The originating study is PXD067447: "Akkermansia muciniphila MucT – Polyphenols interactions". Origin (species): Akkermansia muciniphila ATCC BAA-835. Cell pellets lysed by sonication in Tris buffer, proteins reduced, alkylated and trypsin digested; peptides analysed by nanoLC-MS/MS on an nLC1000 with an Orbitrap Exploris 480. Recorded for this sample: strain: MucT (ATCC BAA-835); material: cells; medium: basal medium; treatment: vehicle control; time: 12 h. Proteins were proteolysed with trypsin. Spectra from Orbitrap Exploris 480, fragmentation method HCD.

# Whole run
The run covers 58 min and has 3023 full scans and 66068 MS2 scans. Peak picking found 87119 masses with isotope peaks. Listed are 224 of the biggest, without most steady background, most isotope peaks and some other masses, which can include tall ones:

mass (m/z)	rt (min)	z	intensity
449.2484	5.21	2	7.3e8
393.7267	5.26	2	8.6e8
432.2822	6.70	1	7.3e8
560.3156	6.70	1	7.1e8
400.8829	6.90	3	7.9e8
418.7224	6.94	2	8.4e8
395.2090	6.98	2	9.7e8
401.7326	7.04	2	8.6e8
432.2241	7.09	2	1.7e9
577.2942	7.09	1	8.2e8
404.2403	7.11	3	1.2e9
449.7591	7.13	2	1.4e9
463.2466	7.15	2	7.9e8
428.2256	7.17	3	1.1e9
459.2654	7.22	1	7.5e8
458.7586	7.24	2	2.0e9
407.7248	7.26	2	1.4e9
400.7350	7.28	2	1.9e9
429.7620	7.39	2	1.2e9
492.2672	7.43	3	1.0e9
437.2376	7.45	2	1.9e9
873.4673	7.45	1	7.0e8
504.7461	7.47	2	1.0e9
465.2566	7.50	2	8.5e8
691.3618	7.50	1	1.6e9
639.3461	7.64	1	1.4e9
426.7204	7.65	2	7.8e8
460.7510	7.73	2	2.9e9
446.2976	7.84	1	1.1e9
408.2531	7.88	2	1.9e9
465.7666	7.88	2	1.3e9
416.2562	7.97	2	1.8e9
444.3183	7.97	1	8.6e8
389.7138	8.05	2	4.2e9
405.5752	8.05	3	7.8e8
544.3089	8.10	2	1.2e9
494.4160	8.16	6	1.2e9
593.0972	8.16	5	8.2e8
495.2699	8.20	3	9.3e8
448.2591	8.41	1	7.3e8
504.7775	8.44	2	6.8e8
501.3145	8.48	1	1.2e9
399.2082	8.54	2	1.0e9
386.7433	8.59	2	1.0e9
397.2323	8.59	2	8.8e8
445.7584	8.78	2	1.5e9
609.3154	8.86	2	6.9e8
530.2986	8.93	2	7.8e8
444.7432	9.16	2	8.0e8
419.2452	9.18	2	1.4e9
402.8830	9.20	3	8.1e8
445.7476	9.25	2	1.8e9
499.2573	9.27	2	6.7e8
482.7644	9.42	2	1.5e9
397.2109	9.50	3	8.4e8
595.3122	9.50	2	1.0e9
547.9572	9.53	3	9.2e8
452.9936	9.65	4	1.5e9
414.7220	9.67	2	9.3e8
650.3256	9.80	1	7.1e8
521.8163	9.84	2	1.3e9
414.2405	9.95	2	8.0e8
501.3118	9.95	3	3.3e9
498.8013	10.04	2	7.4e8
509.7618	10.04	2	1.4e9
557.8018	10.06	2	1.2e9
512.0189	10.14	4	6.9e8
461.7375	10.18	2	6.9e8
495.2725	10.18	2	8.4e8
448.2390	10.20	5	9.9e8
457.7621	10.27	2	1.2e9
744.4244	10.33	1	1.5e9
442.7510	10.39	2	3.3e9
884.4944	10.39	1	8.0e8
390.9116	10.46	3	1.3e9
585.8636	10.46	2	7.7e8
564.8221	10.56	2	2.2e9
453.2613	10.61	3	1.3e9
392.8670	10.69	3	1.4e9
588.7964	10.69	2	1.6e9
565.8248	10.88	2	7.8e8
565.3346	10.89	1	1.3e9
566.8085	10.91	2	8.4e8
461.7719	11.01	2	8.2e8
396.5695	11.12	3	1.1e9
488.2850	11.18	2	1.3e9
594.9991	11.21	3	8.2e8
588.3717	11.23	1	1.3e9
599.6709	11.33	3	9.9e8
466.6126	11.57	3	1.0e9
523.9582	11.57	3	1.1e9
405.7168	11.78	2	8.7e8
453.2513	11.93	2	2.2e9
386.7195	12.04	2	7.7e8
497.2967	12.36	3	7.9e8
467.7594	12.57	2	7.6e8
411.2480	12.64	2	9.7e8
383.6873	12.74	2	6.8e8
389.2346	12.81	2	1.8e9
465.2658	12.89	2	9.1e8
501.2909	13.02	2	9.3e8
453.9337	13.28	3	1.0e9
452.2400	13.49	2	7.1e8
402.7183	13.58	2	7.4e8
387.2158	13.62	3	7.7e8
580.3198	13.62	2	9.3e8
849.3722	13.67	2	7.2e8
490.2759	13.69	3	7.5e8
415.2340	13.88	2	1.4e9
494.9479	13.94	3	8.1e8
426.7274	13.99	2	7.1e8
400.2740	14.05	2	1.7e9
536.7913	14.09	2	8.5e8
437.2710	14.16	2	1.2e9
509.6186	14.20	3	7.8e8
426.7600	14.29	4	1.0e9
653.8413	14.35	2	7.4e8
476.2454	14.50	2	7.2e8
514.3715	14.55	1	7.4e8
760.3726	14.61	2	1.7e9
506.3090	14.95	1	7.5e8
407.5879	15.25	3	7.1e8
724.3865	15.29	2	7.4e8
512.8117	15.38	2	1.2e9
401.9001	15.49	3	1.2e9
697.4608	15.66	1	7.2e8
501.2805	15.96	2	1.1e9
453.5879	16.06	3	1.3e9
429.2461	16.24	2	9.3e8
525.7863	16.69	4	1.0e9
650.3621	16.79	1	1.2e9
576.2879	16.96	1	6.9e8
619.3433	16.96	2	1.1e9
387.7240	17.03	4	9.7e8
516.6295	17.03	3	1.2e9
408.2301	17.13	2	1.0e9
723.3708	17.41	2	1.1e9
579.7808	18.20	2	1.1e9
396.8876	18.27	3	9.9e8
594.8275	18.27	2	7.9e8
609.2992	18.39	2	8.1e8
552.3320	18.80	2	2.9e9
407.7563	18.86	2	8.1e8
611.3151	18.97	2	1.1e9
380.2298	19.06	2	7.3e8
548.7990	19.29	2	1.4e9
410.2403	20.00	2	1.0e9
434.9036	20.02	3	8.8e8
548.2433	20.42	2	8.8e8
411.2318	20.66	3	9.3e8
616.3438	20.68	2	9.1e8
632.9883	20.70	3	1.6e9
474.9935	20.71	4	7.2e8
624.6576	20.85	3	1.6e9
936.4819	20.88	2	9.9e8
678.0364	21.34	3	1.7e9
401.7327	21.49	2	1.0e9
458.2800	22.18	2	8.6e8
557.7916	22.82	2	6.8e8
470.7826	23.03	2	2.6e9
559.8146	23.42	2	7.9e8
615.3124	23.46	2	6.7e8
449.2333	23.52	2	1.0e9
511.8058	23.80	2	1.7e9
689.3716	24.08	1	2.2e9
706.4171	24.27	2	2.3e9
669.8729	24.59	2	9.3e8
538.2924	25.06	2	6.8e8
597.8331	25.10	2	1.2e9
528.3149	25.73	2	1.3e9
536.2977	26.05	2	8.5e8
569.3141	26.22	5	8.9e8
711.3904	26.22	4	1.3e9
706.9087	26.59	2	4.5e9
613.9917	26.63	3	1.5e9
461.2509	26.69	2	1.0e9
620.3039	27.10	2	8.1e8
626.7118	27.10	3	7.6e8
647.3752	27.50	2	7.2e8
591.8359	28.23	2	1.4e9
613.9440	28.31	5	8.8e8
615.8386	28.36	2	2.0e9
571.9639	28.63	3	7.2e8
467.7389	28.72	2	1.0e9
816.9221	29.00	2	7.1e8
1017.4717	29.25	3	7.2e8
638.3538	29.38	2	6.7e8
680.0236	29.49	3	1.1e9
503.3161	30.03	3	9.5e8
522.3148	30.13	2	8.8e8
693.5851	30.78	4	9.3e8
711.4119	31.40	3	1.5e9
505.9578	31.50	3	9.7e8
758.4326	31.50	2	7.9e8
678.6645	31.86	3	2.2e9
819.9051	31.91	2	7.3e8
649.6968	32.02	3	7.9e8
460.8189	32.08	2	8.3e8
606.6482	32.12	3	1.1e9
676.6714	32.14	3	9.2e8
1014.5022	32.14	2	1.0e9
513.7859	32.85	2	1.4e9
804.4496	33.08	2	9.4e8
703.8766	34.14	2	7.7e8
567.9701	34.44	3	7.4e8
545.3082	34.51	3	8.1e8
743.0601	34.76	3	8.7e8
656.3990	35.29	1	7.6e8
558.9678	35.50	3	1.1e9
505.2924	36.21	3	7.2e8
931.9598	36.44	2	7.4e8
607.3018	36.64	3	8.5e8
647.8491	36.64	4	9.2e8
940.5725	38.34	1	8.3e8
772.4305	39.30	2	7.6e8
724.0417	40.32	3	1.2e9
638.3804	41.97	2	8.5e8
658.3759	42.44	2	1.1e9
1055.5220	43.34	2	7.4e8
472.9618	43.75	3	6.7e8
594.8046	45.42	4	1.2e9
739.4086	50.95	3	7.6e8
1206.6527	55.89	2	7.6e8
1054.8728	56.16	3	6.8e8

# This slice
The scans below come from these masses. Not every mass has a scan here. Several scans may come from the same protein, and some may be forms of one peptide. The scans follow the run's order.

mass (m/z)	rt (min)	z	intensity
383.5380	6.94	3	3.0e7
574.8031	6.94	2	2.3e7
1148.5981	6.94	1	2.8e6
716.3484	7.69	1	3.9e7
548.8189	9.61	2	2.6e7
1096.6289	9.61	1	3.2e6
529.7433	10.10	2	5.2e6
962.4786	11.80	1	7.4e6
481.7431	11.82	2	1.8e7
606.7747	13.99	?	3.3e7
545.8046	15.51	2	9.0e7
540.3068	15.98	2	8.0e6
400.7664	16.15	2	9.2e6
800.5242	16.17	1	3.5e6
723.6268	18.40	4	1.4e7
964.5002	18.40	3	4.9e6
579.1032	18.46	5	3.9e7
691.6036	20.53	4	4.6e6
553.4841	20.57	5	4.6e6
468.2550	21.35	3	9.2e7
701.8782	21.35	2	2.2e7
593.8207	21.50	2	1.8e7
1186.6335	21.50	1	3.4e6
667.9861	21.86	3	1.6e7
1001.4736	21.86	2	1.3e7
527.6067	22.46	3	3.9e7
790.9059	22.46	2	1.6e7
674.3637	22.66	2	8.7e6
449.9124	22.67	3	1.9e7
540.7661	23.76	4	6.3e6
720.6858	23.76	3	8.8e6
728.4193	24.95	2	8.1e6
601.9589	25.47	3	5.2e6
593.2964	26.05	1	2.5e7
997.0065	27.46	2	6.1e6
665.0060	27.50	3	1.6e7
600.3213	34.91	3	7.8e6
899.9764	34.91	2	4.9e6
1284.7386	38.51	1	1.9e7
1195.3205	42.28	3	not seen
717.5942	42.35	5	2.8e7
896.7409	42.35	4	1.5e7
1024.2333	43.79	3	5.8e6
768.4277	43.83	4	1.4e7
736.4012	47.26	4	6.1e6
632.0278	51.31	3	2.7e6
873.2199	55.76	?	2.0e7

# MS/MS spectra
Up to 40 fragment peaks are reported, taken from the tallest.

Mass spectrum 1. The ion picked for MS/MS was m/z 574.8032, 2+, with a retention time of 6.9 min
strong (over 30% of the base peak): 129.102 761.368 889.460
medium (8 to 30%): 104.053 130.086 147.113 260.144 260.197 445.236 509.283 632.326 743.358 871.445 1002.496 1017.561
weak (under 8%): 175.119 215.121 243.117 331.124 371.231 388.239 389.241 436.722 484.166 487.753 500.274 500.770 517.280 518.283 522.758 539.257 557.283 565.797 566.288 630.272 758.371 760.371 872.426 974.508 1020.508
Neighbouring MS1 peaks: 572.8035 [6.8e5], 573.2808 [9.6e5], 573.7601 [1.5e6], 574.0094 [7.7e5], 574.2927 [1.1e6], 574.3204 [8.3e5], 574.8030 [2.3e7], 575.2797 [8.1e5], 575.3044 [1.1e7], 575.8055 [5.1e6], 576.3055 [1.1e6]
Rank 1: MKKENEELK
Confidence in the match: confident, 99%
Explained peaks: 147.113 y1 | 260.197 y2 | 389.241 y3 | 518.283 y4 | 632.326 y5 | 761.368 y6 | 889.460 y7 | 445.236 y7^2 | 1017.561 y8 | 509.283 y8^2 | 260.144 b2 | 388.239 b3 | 517.280 b4 | 760.371 b6 | 1002.496 b8 | 129.102 y1-H2O | 130.086 y1-NH3 | 371.231 y3-H2O | 500.274 y4-H2O | 743.358 y6-H2O | 871.445 y7-H2O | 436.722 y7-NH3^2 | 500.770 y8-NH3^2 | 243.117 b2-NH3 | 565.797 prec-H2O^2 | 566.288 prec-NH3^2 | 104.053 immonium M

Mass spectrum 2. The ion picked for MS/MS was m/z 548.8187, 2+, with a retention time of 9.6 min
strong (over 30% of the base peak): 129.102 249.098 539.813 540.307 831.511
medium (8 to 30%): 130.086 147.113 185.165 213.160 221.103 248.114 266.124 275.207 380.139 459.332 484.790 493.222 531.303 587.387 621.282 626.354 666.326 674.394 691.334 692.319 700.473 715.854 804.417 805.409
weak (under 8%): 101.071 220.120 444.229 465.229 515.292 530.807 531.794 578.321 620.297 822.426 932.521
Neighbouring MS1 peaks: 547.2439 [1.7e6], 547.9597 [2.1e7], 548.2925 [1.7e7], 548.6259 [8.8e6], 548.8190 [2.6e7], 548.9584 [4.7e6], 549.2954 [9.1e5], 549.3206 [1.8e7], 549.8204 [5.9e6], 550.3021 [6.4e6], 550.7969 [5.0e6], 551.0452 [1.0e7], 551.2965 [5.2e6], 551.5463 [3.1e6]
Rank 1: QHMLQAIKK
Confidence in the match: confident, 99%
Explained peaks: 147.113 y1 | 275.207 y2 | 459.332 y4 | 587.387 y5 | 700.473 y6 | 831.511 y7 | 484.790 y8^2 | 266.124 b2 | 822.426 b7 | 129.102 y1-H2O | 130.086 y1-NH3 | 248.114 b2-H2O | 249.098 b2-NH3 | 380.139 b3-NH3 | 493.222 b4-NH3 | 620.297 b5-H2O | 621.282 b5-NH3 | 691.334 b6-H2O | 692.319 b6-NH3 | 804.417 b7-H2O | 805.409 b7-NH3 | 932.521 b8-H2O | 101.071 a1 | 539.813 prec-H2O^2 | 540.307 prec-NH3^2 | 444.229 internal MLQA

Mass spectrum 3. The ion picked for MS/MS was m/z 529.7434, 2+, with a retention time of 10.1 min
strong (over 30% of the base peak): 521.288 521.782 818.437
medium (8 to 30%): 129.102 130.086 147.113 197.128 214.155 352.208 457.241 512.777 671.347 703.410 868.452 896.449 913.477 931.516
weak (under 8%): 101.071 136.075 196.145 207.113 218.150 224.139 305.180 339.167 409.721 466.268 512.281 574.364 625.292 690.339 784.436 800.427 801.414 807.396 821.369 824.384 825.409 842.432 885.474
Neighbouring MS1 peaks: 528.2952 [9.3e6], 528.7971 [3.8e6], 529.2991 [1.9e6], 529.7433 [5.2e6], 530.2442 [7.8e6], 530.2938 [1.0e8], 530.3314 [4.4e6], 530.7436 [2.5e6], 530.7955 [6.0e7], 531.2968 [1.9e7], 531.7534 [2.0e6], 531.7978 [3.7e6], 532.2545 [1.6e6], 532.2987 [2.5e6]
Rank 1: AYEQGEYAK
Confidence in the match: probable, 90%
Explained peaks: 147.113 y1 | 218.150 y2 | 824.384 y7 | 129.102 y1-H2O | 130.086 y1-NH3 | 339.167 y6-H2O^2 | 207.113 a2 | 101.071 immonium Q | 136.075 immonium Y

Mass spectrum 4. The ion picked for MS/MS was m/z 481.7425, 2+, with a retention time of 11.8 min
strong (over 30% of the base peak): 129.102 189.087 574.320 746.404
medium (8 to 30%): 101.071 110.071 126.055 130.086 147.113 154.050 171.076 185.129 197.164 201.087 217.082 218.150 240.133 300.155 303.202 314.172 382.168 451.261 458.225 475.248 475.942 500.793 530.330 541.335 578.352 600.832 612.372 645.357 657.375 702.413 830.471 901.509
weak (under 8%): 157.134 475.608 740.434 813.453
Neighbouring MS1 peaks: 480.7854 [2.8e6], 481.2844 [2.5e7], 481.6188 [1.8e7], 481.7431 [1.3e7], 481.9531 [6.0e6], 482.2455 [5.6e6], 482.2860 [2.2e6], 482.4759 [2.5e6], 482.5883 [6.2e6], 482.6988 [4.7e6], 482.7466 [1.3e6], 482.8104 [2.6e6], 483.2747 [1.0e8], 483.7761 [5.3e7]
Rank 1: SETDNLGVK
Confidence in the match: confident, 99%
Explained peaks: 147.113 y1 | 303.202 y3 | 530.330 y5 | 645.357 y6 | 746.404 y7 | 217.082 b2 | 129.102 y1-H2O | 130.086 y1-NH3 | 189.087 a2

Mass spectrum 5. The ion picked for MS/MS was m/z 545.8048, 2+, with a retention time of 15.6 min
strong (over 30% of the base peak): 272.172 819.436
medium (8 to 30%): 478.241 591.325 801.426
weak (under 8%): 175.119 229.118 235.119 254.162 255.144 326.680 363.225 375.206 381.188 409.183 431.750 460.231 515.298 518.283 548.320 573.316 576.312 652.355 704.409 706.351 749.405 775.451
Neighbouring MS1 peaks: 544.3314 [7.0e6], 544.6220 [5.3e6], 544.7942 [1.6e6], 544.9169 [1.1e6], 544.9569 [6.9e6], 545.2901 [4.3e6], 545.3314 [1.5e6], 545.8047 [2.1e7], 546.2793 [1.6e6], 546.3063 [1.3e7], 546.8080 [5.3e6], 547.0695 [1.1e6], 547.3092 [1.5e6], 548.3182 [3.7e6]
Rank 1: none found

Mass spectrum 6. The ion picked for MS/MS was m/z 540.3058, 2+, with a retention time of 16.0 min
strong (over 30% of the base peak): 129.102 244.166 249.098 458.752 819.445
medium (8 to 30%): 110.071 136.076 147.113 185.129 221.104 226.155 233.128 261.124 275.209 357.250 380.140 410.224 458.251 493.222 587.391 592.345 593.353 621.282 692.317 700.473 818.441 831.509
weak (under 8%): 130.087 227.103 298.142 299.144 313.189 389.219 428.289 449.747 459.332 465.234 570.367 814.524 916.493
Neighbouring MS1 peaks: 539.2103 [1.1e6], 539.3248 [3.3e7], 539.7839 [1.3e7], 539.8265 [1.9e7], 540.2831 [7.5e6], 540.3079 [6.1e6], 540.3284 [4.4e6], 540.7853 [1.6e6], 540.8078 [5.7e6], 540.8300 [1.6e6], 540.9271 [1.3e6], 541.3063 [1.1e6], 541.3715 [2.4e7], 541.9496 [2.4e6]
Against scan 2, the neutral mass is about 17.03 Da lighter. Recurring here: that scan's y1, y2, y4, y5, y6 and y7. Shifted by that mass: scan 2's b2 to 249.098.
Rank 1: (pyro)-QHMLQAIKK
Confidence in the match: confident, 99%
Explained peaks: 147.113 y1 | 275.209 y2 | 459.332 y4 | 587.391 y5 | 700.473 y6 | 831.509 y7 | 249.098 b2 | 380.140 b3 | 493.222 b4 | 621.282 b5 | 692.317 b6 | 129.102 y1-H2O | 130.087 y1-NH3 | 570.367 y5-NH3 | 458.251 b8-H2O^2 | 221.104 a2 | 313.189 internal LQA | 110.071 immonium H

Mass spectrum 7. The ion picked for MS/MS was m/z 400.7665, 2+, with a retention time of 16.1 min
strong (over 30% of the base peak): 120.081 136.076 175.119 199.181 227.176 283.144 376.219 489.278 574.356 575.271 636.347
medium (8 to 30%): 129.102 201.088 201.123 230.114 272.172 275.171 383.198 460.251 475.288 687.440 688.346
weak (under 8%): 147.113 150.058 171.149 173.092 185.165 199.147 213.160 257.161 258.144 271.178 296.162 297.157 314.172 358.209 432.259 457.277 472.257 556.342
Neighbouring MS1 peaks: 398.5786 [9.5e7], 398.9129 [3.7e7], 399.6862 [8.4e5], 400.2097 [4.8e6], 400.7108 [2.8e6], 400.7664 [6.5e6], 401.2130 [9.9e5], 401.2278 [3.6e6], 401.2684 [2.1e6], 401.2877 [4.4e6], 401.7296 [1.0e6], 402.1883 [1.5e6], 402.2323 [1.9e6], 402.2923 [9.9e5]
Rank 1: LLVVTQK
Confidence in the match: confident, 99%
Explained peaks: 147.113 y1 | 275.171 y2 | 376.219 y3 | 475.288 y4 | 574.356 y5 | 687.440 y6 | 227.176 b2 | 129.102 y1-H2O | 257.161 y2-H2O | 258.144 y2-NH3 | 358.209 y3-H2O | 457.277 y4-H2O | 556.342 y5-H2O | 199.181 a2

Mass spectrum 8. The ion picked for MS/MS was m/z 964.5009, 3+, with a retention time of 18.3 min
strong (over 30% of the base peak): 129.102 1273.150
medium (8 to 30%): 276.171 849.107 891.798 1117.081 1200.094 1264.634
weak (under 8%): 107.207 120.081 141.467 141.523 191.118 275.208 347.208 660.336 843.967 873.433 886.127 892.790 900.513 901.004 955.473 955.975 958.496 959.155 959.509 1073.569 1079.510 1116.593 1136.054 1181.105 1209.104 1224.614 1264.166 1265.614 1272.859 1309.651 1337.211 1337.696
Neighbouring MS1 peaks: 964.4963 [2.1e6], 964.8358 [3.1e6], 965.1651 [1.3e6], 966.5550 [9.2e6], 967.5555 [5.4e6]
Rank 1: AFKPSESSEELPHAERQHMLQAIKK
Confidence in the match: probable, 90%
Explained peaks: 275.208 y2 | 843.967 y14^2 | 900.513 y15^2 | 1116.593 y19^2 | 1181.105 y20^2 | 1224.614 y21^2 | 1273.150 y22^2 | 849.107 y22^3 | 891.798 y23^3 | 347.208 b3 | 660.336 b6 | 129.102 y1-H2O | 1264.634 y22-NH3^2 | 191.118 a2 | 958.496 prec-H2O^3 | 276.171 internal FK | 120.081 immonium F

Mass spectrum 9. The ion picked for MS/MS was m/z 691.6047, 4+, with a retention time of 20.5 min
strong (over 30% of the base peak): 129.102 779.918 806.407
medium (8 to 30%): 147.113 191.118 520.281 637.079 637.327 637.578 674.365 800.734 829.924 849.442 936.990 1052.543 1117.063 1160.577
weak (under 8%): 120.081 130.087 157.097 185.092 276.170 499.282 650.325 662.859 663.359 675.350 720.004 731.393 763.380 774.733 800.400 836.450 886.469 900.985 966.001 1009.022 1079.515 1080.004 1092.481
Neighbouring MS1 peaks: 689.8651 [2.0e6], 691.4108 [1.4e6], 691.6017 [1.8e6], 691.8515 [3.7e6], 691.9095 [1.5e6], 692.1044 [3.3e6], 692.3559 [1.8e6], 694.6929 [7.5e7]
Against scan 8, the neutral mass is about 128.09 Da lighter. Shifted by that mass, divided by the ion's charge: scan 8's y2 to 147.113 (y1 here), y14^2 to 779.918 (y13^2 here), y15^2 to 836.450 (y14^2 here), y19^2 to 1052.543 (y18^2 here), y20^2 to 1117.063 (y19^2 here).
Rank 1: AFKPSESSEELPHAERQHMLQAIK
Confidence in the match: probable, 90%
Explained peaks: 147.113 y1 | 662.859 y11^2 | 731.393 y12^2 | 779.918 y13^2 | 520.281 y13^3 | 836.450 y14^2 | 900.985 y15^2 | 1009.022 y17^2 | 1052.543 y18^2 | 1117.063 y19^2 | 1160.577 y20^2 | 806.407 y21^3 | 637.079 y22^4 | 1092.481 b10 | 129.102 y1-H2O | 130.087 y1-NH3 | 191.118 a2 | 157.097 internal PS-CO | 185.092 internal PS | 276.170 internal FK | 120.081 immonium F | 637.327 y22^4+i | 637.578 y22^4+2i | 663.359 y11^2+i

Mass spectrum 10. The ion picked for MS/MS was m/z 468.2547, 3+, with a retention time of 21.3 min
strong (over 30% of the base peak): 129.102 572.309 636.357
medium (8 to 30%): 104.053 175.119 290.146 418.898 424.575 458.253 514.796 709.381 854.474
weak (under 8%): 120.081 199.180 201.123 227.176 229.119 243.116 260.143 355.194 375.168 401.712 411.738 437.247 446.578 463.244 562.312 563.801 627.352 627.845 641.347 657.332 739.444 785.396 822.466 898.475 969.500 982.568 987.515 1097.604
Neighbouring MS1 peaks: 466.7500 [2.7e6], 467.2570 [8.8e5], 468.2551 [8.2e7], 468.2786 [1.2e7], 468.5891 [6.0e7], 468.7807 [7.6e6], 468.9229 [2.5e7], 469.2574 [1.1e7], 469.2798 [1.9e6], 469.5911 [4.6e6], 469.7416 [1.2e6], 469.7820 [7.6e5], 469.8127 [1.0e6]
Rank 1: MKDILQLRDDR
Confidence in the match: confident, 99%
Explained peaks: 175.119 y1 | 290.146 y2 | 401.712 y6^2 | 458.253 y7^2 | 514.796 y8^2 | 572.309 y9^2 | 636.357 y10^2 | 424.575 y10^3 | 260.143 b2 | 375.168 b3 | 657.332 y5-NH3 | 785.396 y6-NH3 | 898.475 y7-NH3 | 563.801 y9-NH3^2 | 627.352 y10-H2O^2 | 627.845 y10-NH3^2 | 243.116 b2-NH3 | 201.123 internal DI-CO | 229.119 internal DI | 104.053 immonium M
Probably mixed in: ILFVGCKR [z=2] - 227.176 b2 | 463.244 y4 | 562.312 y5 | 709.381 y6 | 822.466 y7

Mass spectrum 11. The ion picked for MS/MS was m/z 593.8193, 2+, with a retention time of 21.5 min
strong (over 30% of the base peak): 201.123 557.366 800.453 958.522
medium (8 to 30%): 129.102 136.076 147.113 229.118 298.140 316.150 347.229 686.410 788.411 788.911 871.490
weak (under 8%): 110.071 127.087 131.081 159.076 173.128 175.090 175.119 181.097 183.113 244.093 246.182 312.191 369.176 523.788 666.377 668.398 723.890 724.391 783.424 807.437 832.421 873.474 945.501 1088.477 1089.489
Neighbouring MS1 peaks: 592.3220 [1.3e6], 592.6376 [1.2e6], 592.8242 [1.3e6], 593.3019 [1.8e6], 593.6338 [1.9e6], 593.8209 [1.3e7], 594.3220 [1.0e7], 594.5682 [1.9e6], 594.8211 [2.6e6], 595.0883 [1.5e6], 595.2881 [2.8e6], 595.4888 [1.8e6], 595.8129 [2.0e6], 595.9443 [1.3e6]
Rank 1: DLSANEPITVK
Confidence in the match: confident, 99%
Explained peaks: 147.113 y1 | 246.182 y2 | 347.229 y3 | 557.366 y5 | 686.410 y6 | 800.453 y7 | 871.490 y8 | 958.522 y9 | 229.118 b2 | 316.150 b3 | 129.102 y1-H2O | 668.398 y6-H2O | 783.424 y7-NH3 | 298.140 b3-H2O | 369.176 b4-H2O | 201.123 a2 | 131.081 internal SA-CO | 159.076 internal SA | 244.093 internal NE | 312.191 internal PIT

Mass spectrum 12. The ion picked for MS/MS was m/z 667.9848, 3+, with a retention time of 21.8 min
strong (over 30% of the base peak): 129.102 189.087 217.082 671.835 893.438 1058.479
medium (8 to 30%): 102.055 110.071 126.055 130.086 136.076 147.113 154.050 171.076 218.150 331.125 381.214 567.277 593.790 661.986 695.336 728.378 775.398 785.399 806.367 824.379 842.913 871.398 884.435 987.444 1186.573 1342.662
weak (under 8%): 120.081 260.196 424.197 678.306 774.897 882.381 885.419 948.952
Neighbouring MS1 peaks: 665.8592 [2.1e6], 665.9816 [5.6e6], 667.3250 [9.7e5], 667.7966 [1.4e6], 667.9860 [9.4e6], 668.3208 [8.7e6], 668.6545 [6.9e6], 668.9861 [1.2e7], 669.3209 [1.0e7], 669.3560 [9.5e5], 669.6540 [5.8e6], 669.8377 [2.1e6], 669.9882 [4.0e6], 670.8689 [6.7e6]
Against scan 3, this peptide measures about 943.46 Da heavier. Recurring here: scan 3's y1, y2 and y7.
Rank 1: SETDNLGVKAYEQGEYAK
Confidence in the match: confident, 99%
Explained peaks: 147.113 y1 | 218.150 y2 | 381.214 y3 | 567.277 y5 | 695.336 y6 | 824.379 y7 | 987.444 y8 | 1058.479 y9 | 1186.573 y10 | 593.790 y10^2 | 1342.662 y12 | 671.835 y12^2 | 728.378 y13^2 | 785.399 y14^2 | 842.913 y15^2 | 893.438 y16^2 | 217.082 b2 | 129.102 y1-H2O | 130.086 y1-NH3 | 678.306 y6-NH3 | 806.367 y7-H2O | 884.435 y16-H2O^2 | 948.952 y17-H2O^2 | 189.087 a2 | 661.986 prec-H2O^3 | 331.125 internal TDN | 102.055 immonium E | 136.076 immonium Y

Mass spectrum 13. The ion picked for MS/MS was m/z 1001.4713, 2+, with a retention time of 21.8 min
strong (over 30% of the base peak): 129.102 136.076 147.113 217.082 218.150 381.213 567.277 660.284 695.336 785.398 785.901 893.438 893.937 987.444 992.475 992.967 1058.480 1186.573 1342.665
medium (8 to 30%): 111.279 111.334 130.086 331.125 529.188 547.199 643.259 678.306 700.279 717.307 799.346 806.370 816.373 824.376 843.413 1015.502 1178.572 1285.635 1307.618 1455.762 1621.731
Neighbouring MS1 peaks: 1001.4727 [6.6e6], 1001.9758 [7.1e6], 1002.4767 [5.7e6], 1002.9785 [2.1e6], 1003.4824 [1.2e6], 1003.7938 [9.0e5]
Same neutral mass as scan 12, at another charge and at about the same time. The peaks in common include that scan's y6, y7, y8, y9, y10, y12, y14^2 and y16^2.
Rank 1: SETDNLGVKAYEQGEYAK
Confidence in the match: confident, 99%
Explained peaks: 147.113 y1 | 218.150 y2 | 381.213 y3 | 567.277 y5 | 695.336 y6 | 824.376 y7 | 987.444 y8 | 1058.480 y9 | 1186.573 y10 | 1285.635 y11 | 1342.665 y12 | 1455.762 y13 | 785.398 y14^2 | 893.438 y16^2 | 217.082 b2 | 547.199 b5 | 660.284 b6 | 717.307 b7 | 816.373 b8 | 1015.502 b10 | 1178.572 b11 | 1307.618 b12 | 1621.731 b15 | 129.102 y1-H2O | 130.086 y1-NH3 | 678.306 y6-NH3 | 806.370 y7-H2O | 529.188 b5-H2O | 643.259 b6-NH3 | 700.279 b7-NH3 | 799.346 b8-NH3 | 992.475 prec-H2O^2 | 992.967 prec-NH3^2 | 331.125 internal TDN | 136.076 immonium Y | 785.901 y14^2+i | 893.937 y16^2+i

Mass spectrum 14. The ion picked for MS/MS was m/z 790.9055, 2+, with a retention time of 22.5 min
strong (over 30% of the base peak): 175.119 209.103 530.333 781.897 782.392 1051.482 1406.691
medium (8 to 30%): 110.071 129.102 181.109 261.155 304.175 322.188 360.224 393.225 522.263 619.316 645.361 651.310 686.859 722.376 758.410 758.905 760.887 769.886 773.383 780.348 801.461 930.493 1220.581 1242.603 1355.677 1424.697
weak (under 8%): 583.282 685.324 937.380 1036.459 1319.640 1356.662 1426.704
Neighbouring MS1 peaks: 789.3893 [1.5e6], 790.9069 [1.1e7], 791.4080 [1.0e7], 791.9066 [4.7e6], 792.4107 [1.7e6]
Rank 1: HALAEEERDLLER
Confidence in the match: confident, 99%
Explained peaks: 175.119 y1 | 530.333 y4 | 645.361 y5 | 801.461 y6 | 930.493 y7 | 686.859 y11^2 | 722.376 y12^2 | 209.103 b2 | 322.188 b3 | 393.225 b4 | 522.263 b5 | 651.310 b6 | 780.348 b7 | 1051.482 b9 | 1406.691 b12 | 1242.603 y10-NH3 | 1355.677 y11-NH3 | 304.175 b3-H2O | 181.109 a2 | 781.897 prec-H2O^2 | 782.392 prec-NH3^2 | 110.071 immonium H

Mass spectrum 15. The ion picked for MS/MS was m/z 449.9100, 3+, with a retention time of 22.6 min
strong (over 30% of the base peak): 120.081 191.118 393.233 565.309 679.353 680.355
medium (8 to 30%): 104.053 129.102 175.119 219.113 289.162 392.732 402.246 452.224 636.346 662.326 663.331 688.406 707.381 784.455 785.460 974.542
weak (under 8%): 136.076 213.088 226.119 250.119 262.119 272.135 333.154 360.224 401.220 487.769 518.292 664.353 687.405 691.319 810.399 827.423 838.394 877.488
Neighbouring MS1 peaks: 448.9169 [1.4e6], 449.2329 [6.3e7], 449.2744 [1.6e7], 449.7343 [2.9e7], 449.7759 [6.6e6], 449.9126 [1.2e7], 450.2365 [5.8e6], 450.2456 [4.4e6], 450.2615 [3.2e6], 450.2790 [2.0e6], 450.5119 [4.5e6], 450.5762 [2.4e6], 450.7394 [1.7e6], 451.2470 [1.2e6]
Rank 1: MNKPGLAALNYR
Confidence in the match: probable, 85%
Explained peaks: 175.119 y1 | 452.224 y3 | 565.309 y4 | 636.346 y5 | 707.381 y6 | 877.488 y8 | 974.542 y9 | 487.769 y9^2 | 104.053 immonium M | 136.076 immonium Y

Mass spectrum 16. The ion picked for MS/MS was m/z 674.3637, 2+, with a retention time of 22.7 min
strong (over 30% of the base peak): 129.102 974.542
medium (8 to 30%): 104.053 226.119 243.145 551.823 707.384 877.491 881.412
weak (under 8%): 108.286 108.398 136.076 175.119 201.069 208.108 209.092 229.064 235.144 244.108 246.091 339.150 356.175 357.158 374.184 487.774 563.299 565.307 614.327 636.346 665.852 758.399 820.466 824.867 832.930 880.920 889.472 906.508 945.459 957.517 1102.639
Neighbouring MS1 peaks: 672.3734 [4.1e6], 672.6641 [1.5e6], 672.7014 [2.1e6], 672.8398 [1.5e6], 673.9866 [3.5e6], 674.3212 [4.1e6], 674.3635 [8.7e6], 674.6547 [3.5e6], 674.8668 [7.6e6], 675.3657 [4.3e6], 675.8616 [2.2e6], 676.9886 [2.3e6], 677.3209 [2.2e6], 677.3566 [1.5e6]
The same neutral mass as scan 15, at another charge and at about the same time. The peaks in common include that scan's y1, y4, y5, y6, y8, y9 and y9^2.
Rank 1: MNKPGLAALNYR
Confidence in the match: confident, 99%
Explained peaks: 175.119 y1 | 565.307 y4 | 636.346 y5 | 707.384 y6 | 820.466 y7 | 877.491 y8 | 974.542 y9 | 487.774 y9^2 | 1102.639 y10 | 551.823 y10^2 | 246.091 b2 | 374.184 b3 | 957.517 y9-NH3 | 229.064 b2-NH3 | 356.175 b3-H2O | 357.158 b3-NH3 | 665.852 prec-NH3^2 | 243.145 internal NK | 104.053 immonium M | 136.076 immonium Y

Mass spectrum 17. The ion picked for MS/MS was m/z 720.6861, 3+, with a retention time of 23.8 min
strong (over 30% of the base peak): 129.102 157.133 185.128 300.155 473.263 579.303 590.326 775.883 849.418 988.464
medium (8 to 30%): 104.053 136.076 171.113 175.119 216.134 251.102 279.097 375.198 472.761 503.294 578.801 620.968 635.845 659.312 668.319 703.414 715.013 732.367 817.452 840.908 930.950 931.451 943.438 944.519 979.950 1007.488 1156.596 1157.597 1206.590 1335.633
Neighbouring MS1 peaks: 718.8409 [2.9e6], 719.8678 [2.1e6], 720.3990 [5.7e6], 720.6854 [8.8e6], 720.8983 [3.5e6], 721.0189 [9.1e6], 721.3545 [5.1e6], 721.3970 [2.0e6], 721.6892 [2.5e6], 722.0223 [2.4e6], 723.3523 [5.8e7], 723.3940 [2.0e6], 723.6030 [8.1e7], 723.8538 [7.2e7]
Rank 1: AIDYFSKESGNMNLSKAER
Confidence in the match: confident, 99%
Explained peaks: 175.119 y1 | 375.198 y3 | 503.294 y4 | 590.326 y5 | 703.414 y6 | 817.452 y7 | 1206.590 y11 | 1335.633 y12 | 668.319 y12^2 | 732.367 y13^2 | 775.883 y14^2 | 849.418 y15^2 | 930.950 y16^2 | 620.968 y16^3 | 988.464 y17^2 | 185.128 b2 | 300.155 b3 | 659.312 y12-H2O^2 | 840.908 y15-NH3^2 | 979.950 y17-NH3^2 | 157.133 a2 | 715.013 prec-NH3^3 | 216.134 internal SK | 251.102 internal DY-CO | 279.097 internal DY | 104.053 immonium M | 136.076 immonium Y | 931.451 y16^2+i

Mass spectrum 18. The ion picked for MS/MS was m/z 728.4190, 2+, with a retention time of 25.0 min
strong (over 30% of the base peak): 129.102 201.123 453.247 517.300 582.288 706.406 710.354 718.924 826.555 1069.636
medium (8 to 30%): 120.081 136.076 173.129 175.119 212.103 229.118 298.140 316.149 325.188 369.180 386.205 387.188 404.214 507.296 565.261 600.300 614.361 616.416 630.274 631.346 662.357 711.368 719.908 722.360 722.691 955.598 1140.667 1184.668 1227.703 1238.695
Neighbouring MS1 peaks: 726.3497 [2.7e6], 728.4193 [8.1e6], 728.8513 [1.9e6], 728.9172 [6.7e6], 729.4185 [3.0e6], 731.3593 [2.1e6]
Against scan 11, this peptide measures about 269.20 Da heavier. Recurring here: scan 11's b2 and b3. Shifted by that mass: scan 11's y3 to 616.416 (y5 here), y5 to 826.555 (y7 here), y6 to 955.598 (y8 here), y7 to 1069.636 (y9 here), y8 to 1140.667 (y10 here).
Rank 1: DLSANEPITVKIR
Confidence in the match: probable, 90%
Explained peaks: 175.119 y1 | 616.416 y5 | 826.555 y7 | 955.598 y8 | 1069.636 y9 | 1140.667 y10 | 1227.703 y11 | 614.361 y11^2 | 229.118 b2 | 316.149 b3 | 387.188 b4 | 630.274 b6 | 298.140 b3-H2O | 369.180 b4-H2O | 201.123 a2 | 719.908 prec-NH3^2 | 386.205 internal LSAN

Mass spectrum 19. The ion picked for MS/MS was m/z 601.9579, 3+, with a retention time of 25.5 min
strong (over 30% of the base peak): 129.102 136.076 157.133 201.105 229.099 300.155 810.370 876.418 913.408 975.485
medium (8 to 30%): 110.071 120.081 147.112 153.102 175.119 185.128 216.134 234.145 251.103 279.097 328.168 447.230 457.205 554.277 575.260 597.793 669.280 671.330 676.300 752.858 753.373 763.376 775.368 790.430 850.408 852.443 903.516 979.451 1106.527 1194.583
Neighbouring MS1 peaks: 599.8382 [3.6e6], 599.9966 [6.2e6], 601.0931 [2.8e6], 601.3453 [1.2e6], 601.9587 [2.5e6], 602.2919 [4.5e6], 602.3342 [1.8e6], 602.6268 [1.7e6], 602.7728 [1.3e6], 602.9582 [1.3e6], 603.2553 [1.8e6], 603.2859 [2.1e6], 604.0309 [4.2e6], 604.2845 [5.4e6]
Compared with scan 17, this peptide measures about 356.18 Da lighter. Recurring here: scan 17's b2 and b3. Shifted by that mass, divided by the ion's charge: that scan's y4 to 147.112 (y1 here), y5 to 234.145 (y2 here), y11 to 850.408 (y8 here), y12 to 979.451 (y9 here), y13^2 to 554.277 (y10^2 here).
Rank 1: AIDYFSKESGNMNLSK
Confidence in the match: confident, 99%
Explained peaks: 147.112 y1 | 234.145 y2 | 763.376 y7 | 850.408 y8 | 979.451 y9 | 554.277 y10^2 | 1194.583 y11 | 597.793 y11^2 | 671.330 y12^2 | 752.858 y13^2 | 810.370 y14^2 | 185.128 b2 | 300.155 b3 | 129.102 y1-H2O | 216.134 y2-H2O | 157.133 a2 | 251.103 internal DY-CO | 279.097 internal DY | 120.081 immonium F | 136.076 immonium Y

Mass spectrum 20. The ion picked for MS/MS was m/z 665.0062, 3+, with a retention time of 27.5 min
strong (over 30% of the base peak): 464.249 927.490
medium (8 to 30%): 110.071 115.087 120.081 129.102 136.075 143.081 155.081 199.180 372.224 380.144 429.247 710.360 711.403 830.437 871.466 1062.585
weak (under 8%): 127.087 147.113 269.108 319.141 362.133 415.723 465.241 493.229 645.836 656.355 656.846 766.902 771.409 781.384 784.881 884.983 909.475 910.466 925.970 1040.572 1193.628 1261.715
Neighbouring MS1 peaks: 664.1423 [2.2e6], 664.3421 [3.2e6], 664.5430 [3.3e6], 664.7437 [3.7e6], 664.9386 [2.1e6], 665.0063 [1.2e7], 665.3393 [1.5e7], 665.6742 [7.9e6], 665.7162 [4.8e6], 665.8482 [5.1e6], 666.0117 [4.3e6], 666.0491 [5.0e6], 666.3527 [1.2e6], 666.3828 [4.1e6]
Rank 1: AAGNFIESYIPPSKQNEK
Confidence in the match: probable, 90%
Explained peaks: 147.113 y1 | 830.437 y7 | 415.723 y7^2 | 927.490 y8 | 464.249 y8^2 | 1040.572 y9 | 645.836 y11^2 | 710.360 y12^2 | 766.902 y13^2 | 925.970 y16^2 | 143.081 b2 | 129.102 y1-H2O | 909.475 y8-H2O | 910.466 y8-NH3 | 115.087 a2 | 319.141 internal GNF | 362.133 internal ESY-H2O | 380.144 internal ESY | 493.229 internal IESY | 120.081 immonium F | 136.075 immonium Y

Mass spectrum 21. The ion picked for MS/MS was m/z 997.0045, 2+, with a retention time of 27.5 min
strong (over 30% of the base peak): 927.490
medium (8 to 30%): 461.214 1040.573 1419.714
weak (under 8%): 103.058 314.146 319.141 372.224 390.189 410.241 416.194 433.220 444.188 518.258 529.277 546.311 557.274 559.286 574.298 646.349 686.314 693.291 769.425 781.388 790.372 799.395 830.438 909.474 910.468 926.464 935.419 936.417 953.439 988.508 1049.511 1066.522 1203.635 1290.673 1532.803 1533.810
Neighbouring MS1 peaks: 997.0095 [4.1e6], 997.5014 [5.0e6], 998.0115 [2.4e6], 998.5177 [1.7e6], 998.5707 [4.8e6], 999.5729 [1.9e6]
Same neutral mass as scan 20, at another charge and at about the same time. The peaks in common include that scan's y7, y8 and y9.
Rank 1: AAGNFIESYIPPSKQNEK
Confidence in the match: confident, 99%
Explained peaks: 518.258 y4 | 646.349 y5 | 830.438 y7 | 927.490 y8 | 1040.573 y9 | 1203.635 y10 | 1290.673 y11 | 1419.714 y12 | 1532.803 y13 | 314.146 b4 | 461.214 b5 | 574.298 b6 | 790.372 b8 | 953.439 b9 | 1066.522 b10 | 909.474 y8-H2O | 910.468 y8-NH3 | 444.188 b5-NH3 | 557.274 b6-NH3 | 686.314 b7-NH3 | 935.419 b9-H2O | 936.417 b9-NH3 | 433.220 a5 | 319.141 internal GNF | 410.241 internal PPSK | 1533.810 y13+i

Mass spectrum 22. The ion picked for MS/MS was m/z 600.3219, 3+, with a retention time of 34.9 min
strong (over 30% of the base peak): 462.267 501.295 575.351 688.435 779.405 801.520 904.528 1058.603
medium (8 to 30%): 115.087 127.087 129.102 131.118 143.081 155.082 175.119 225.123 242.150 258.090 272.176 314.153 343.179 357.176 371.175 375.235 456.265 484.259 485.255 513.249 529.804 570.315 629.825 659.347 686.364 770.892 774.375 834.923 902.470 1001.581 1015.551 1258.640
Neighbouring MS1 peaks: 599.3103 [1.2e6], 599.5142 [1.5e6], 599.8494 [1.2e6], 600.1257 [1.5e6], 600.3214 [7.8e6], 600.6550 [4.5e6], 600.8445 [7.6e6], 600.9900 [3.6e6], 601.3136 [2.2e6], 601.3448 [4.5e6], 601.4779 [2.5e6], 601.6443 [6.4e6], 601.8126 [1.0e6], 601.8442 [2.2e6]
Rank 1: LQWLNEIKDAEQVGR
Confidence in the match: confident, 99%
Explained peaks: 175.119 y1 | 659.347 y6 | 774.375 y7 | 902.470 y8 | 1015.551 y9 | 1258.640 y11 | 629.825 y11^2 | 686.364 y12^2 | 779.405 y13^2 | 242.150 b2 | 770.892 y13-NH3^2 | 834.923 y14-NH3^2 | 225.123 b2-NH3 | 357.176 internal LNE
Probably mixed in: AAGPCLLLSVTR [z=2] - 143.081 b2 | 375.235 y3 | 462.267 y4 | 513.249 b6 | 575.351 y5 | 688.435 y6 | 801.520 y7 | 904.528 y8 | 1001.581 y9 | 1058.603 y10

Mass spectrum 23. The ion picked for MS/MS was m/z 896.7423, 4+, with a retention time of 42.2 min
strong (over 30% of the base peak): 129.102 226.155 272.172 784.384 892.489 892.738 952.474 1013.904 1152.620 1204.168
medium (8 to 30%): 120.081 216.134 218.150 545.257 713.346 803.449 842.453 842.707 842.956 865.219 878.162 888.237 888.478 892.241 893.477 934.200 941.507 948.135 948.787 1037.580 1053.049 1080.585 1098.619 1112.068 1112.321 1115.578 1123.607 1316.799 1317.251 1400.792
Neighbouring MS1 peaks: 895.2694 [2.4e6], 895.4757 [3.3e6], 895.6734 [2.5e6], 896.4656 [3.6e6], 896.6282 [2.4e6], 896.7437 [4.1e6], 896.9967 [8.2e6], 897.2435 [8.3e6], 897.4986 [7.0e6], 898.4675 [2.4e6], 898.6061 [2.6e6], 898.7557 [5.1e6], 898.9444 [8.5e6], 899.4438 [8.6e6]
Rank 1: KSEEAPAAPAPKPDDVVLLEQIRDILQKQADAK
Confidence in the match: probable, 90%
Explained peaks: 218.150 y2 | 1204.168 y21^2 | 878.162 y23^3 | 1400.792 y25^2 | 934.200 y25^3 | 1013.904 y28^3 | 1037.580 y29^3 | 1080.585 y30^3 | 1123.607 y31^3 | 842.956 y31^4 | 1152.620 y32^3 | 216.134 b2 | 545.257 b5 | 713.346 b7 | 784.384 b8 | 952.474 b10 | 129.102 y1-H2O | 892.241 prec-H2O^4 | 892.489 prec-NH3^4 | 226.155 internal PK | 892.738 prec-NH3^4+i

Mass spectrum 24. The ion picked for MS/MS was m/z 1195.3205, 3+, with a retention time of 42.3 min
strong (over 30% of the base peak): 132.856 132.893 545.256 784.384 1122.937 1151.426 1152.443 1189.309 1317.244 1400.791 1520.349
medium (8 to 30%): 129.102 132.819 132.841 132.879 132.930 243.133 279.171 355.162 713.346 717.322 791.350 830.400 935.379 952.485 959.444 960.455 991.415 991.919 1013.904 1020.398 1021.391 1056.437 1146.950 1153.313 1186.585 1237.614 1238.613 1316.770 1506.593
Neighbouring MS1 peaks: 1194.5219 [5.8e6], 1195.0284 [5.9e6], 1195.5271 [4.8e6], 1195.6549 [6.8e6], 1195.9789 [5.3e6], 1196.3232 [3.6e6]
The same neutral mass as scan 23, at another charge and at about the same time. Recurring here: scan 23's b5, b7, b8, b10 and y25^2.
Rank 1: KSEEAPAAPAPKPDDVVLLEQIRDILQKQADAK
Confidence in the match: possible, 60%
Explained peaks: 1400.791 y25^2 | 1520.349 y28^2 | 545.256 b5 | 713.346 b7 | 784.384 b8 | 952.485 b10 | 129.102 y1-H2O | 1189.309 prec-H2O^3

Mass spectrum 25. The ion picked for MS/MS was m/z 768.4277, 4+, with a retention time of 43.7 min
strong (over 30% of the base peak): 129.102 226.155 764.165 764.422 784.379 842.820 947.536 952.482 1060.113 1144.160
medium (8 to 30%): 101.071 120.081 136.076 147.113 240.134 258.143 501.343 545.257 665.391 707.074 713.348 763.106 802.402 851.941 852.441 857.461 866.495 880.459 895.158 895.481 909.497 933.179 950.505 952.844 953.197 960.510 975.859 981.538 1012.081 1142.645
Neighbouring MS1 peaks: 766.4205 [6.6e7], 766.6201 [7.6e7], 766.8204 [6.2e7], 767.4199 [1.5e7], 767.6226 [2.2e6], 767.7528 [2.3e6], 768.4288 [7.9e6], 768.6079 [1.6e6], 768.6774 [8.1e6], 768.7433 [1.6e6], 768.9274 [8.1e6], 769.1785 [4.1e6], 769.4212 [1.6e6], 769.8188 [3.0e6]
Compared with scan 23, the neutral mass is about 513.26 Da lighter. Shared peaks include that scan's b5, b7, b8 and b10. Moved by the same mass, divided by the ion's charge: that scan's y21^2 to 947.536 (y16^2 here), y23^3 to 707.074 (y18^3 here), y25^2 to 1144.160 (y20^2 here), y25^3 to 763.106 (y20^3 here), y28^3 to 842.820 (y23^3 here).
Rank 1: KSEEAPAAPAPKPDDVVLLEQIRDILQK
Confidence in the match: confident, 99%
Explained peaks: 147.113 y1 | 501.343 y4 | 1142.645 y9 | 947.536 y16^2 | 1060.113 y18^2 | 707.074 y18^3 | 1144.160 y20^2 | 763.106 y20^3 | 842.820 y23^3 | 866.495 y24^3 | 909.497 y25^3 | 981.538 y27^3 | 545.257 b5 | 713.348 b7 | 784.379 b8 | 952.482 b10 | 802.402 b16^2 | 851.941 b17^2 | 857.461 b24^3 | 895.158 b25^3 | 129.102 y1-H2O | 258.143 y2-NH3 | 764.165 prec-NH3^4 | 226.155 internal PK | 240.134 internal APA | 101.071 immonium Q | 764.422 prec-NH3^4+i | 852.441 b17^2+i

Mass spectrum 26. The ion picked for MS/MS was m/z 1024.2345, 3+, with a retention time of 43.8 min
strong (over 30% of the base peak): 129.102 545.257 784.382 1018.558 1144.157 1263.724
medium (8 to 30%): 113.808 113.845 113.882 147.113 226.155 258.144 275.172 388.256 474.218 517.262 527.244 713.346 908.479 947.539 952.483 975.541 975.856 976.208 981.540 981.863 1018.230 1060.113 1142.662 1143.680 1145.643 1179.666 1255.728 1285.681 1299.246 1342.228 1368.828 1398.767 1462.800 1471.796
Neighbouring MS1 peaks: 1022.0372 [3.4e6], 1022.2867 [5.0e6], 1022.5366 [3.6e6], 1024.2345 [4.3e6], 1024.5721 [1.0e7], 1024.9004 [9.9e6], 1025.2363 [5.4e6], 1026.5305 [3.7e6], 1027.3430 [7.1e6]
The same neutral mass as scan 25, in a different charge state and at about the same time. Shared peaks include scan 25's b8, b10, y1, y9, y16^2, y18^2, y20^2 and y27^3.
Rank 1: KSEEAPAAPAPKPDDVVLLEQIRDILQK
Confidence in the match: confident, 99%
Explained peaks: 147.113 y1 | 275.172 y2 | 388.256 y3 | 1142.662 y9 | 1255.728 y10 | 1368.828 y11 | 947.539 y16^2 | 1060.113 y18^2 | 1144.157 y20^2 | 1179.666 y21^2 | 1263.724 y23^2 | 1299.246 y24^2 | 1471.796 y27^2 | 981.540 y27^3 | 474.218 b4 | 545.257 b5 | 713.346 b7 | 784.382 b8 | 952.483 b10 | 908.479 b18^2 | 1285.681 b24^2 | 1342.228 b25^2 | 1398.767 b26^2 | 1462.800 b27^2 | 129.102 y1-H2O | 258.144 y2-NH3 | 527.244 b5-H2O | 517.262 a5 | 1018.230 prec-H2O^3 | 1018.558 prec-NH3^3 | 226.155 internal PK

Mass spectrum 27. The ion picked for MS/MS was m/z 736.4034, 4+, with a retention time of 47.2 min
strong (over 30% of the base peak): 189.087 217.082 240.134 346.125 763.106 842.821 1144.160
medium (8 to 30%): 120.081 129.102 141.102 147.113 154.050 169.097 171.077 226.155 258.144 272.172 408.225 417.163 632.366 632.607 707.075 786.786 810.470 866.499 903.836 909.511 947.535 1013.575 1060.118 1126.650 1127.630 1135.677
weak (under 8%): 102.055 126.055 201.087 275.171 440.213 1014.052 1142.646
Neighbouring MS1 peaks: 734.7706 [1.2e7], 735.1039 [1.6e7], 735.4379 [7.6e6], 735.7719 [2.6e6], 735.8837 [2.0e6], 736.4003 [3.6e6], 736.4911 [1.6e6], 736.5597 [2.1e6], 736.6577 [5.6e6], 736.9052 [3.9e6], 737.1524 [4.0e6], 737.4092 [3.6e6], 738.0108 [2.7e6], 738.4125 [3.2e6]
Against scan 26, this peptide measures about 128.10 Da lighter. Recurring here: that scan's y1, y2, y9, y16^2, y18^2 and y20^2. Shifted by that mass: that scan's b4 to 346.125 (b3 here), b5 to 417.163 (b4 here).
Rank 1: SEEAPAAPAPKPDDVVLLEQIRDILQK
Confidence in the match: probable, 90%
Explained peaks: 147.113 y1 | 275.171 y2 | 1142.646 y9 | 947.535 y16^2 | 1060.118 y18^2 | 707.075 y18^3 | 1144.160 y20^2 | 763.106 y20^3 | 786.786 y21^3 | 810.470 y22^3 | 842.821 y23^3 | 866.499 y24^3 | 909.511 y25^3 | 217.082 b2 | 346.125 b3 | 417.163 b4 | 129.102 y1-H2O | 258.144 y2-NH3 | 189.087 a2 | 141.102 internal AP-CO | 169.097 internal AP | 201.087 internal EA | 226.155 internal PK | 240.134 internal APA | 408.225 internal PAAPA | 102.055 immonium E

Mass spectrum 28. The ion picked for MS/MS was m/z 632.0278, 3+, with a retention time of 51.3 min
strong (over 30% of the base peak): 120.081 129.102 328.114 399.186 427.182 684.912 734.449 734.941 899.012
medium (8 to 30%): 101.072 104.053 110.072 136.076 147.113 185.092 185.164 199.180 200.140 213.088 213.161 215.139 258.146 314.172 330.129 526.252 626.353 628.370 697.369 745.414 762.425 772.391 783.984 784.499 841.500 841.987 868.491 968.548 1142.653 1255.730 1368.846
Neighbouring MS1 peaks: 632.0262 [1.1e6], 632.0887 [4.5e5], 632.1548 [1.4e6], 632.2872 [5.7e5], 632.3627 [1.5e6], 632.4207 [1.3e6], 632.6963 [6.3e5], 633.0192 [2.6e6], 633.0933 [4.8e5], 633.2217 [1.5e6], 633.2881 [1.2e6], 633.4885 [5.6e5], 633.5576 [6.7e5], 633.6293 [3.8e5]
Relative to scan 26, this peptide measures about 1176.62 Da lighter. Recurring here: scan 26's y1, y9 and y10. Moved by the same mass, divided by the ion's charge: scan 26's b24^2 to 697.369 (b12^2 here).
Rank 1: PDDVVLLEQIRDILQK
Confidence in the match: confident, 99%
Explained peaks: 147.113 y1 | 1142.653 y9 | 1255.730 y10 | 628.370 y10^2 | 684.912 y11^2 | 734.449 y12^2 | 783.984 y13^2 | 841.500 y14^2 | 899.012 y15^2 | 213.088 b2 | 328.114 b3 | 427.182 b4 | 526.252 b5 | 697.369 b12^2 | 129.102 y1-H2O | 258.146 y2-NH3 | 185.092 a2 | 399.186 a4 | 626.353 prec-NH3^3 | 185.164 internal VL-CO | 213.161 internal VL | 314.172 internal DVV | 330.129 internal DDV | 101.072 immonium Q

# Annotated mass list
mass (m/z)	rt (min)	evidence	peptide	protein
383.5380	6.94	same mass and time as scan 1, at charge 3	MKKENEELK	Uncharacterized protein (B2UQZ5)
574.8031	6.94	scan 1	MKKENEELK	Uncharacterized protein (B2UQZ5)
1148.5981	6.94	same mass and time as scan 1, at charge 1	MKKENEELK	Uncharacterized protein (B2UQZ5)
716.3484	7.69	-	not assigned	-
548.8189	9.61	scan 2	QHMLQAIKK	TPR repeat-containing protein (B2UMN8)
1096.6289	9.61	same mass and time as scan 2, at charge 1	QHMLQAIKK	TPR repeat-containing protein (B2UMN8)
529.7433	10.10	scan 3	AYEQGEYAK	TPR repeat-containing protein (B2UMN8)
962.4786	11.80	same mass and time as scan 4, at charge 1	SETDNLGVK	TPR repeat-containing protein (B2UMN8)
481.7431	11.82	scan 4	SETDNLGVK	TPR repeat-containing protein (B2UMN8)
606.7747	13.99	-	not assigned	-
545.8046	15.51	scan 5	not assigned	-
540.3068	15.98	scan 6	(pyro)-QHMLQAIKK	TPR repeat-containing protein (B2UMN8)
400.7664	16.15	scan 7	LLVVTQK	TPR repeat-containing protein (B2UMN8)
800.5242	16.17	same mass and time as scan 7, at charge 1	LLVVTQK	TPR repeat-containing protein (B2UMN8)
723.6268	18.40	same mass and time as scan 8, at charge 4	AFKPSESSEELPHAERQHMLQAIKK	TPR repeat-containing protein (B2UMN8)
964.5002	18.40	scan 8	AFKPSESSEELPHAERQHMLQAIKK	TPR repeat-containing protein (B2UMN8)
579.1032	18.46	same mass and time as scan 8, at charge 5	AFKPSESSEELPHAERQHMLQAIKK	TPR repeat-containing protein (B2UMN8)
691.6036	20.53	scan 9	AFKPSESSEELPHAERQHMLQAIK	TPR repeat-containing protein (B2UMN8)
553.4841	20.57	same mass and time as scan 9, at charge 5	AFKPSESSEELPHAERQHMLQAIK	TPR repeat-containing protein (B2UMN8)
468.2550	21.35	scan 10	MKDILQLRDDR	TPR repeat-containing protein (B2UMN8)
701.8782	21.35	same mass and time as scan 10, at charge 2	MKDILQLRDDR	TPR repeat-containing protein (B2UMN8)
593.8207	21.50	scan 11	DLSANEPITVK	TPR repeat-containing protein (B2UMN8)
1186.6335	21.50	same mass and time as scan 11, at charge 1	DLSANEPITVK	TPR repeat-containing protein (B2UMN8)
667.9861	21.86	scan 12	SETDNLGVKAYEQGEYAK	TPR repeat-containing protein (B2UMN8)
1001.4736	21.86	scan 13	SETDNLGVKAYEQGEYAK	TPR repeat-containing protein (B2UMN8)
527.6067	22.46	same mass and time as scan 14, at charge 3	HALAEEERDLLER	Uncharacterized protein (B2UQZ5)
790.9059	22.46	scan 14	HALAEEERDLLER	Uncharacterized protein (B2UQZ5)
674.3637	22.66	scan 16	MNKPGLAALNYR	TPR repeat-containing protein (B2UMN8)
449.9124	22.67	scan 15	MNKPGLAALNYR	TPR repeat-containing protein (B2UMN8)
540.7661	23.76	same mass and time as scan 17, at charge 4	AIDYFSKESGNMNLSKAER	TPR repeat-containing protein (B2UMN8)
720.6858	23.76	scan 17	AIDYFSKESGNMNLSKAER	TPR repeat-containing protein (B2UMN8)
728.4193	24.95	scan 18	DLSANEPITVKIR	TPR repeat-containing protein (B2UMN8)
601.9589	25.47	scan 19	AIDYFSKESGNMNLSK	TPR repeat-containing protein (B2UMN8)
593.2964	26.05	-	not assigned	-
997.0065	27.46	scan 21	AAGNFIESYIPPSKQNEK	TPR repeat-containing protein (B2UMN8)
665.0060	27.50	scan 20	AAGNFIESYIPPSKQNEK	TPR repeat-containing protein (B2UMN8)
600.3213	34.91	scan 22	LQWLNEIKDAEQVGR	Uncharacterized protein (B2UQZ5)
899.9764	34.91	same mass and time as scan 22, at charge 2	LQWLNEIKDAEQVGR	Uncharacterized protein (B2UQZ5)
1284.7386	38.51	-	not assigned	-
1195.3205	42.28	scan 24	KSEEAPAAPAPKPDDVVLLEQIRDILQKQADAK (uncertain)	mscL, if the peptide is right
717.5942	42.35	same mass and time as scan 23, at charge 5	KSEEAPAAPAPKPDDVVLLEQIRDILQKQADAK	mscL
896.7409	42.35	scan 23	KSEEAPAAPAPKPDDVVLLEQIRDILQKQADAK	mscL
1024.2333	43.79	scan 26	KSEEAPAAPAPKPDDVVLLEQIRDILQK	mscL
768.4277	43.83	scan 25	KSEEAPAAPAPKPDDVVLLEQIRDILQK	mscL
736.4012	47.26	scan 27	SEEAPAAPAPKPDDVVLLEQIRDILQK	mscL
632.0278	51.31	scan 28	PDDVVLLEQIRDILQK	mscL
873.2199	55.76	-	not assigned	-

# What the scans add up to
- Scans 1, 14 and 22: 3 peptides of Uncharacterized protein (Amuc_1054, B2UQZ5). These scans cover residues 87-95, 98-110 and 120-134 of its 249 residues.
- Scans 2, 3, 4, 6, 7, 8, 9, 10, 11, 12, 13, 15, 16, 17, 18, 19, 20 and 21: 14 peptides of TPR repeat-containing protein (Amuc_1776, B2UMN8). These scans cover residues 296-308, 499-552, 578-614, 628-639 and 745-751 of its 804 residues.
- Scans 23, 25, 26, 27 and 28: 4 peptides of Large-conductance mechanosensitive channel (mscL, B2UQG9). These scans cover residues 105-137 of its 137 residues. Scan 24 may belong here too.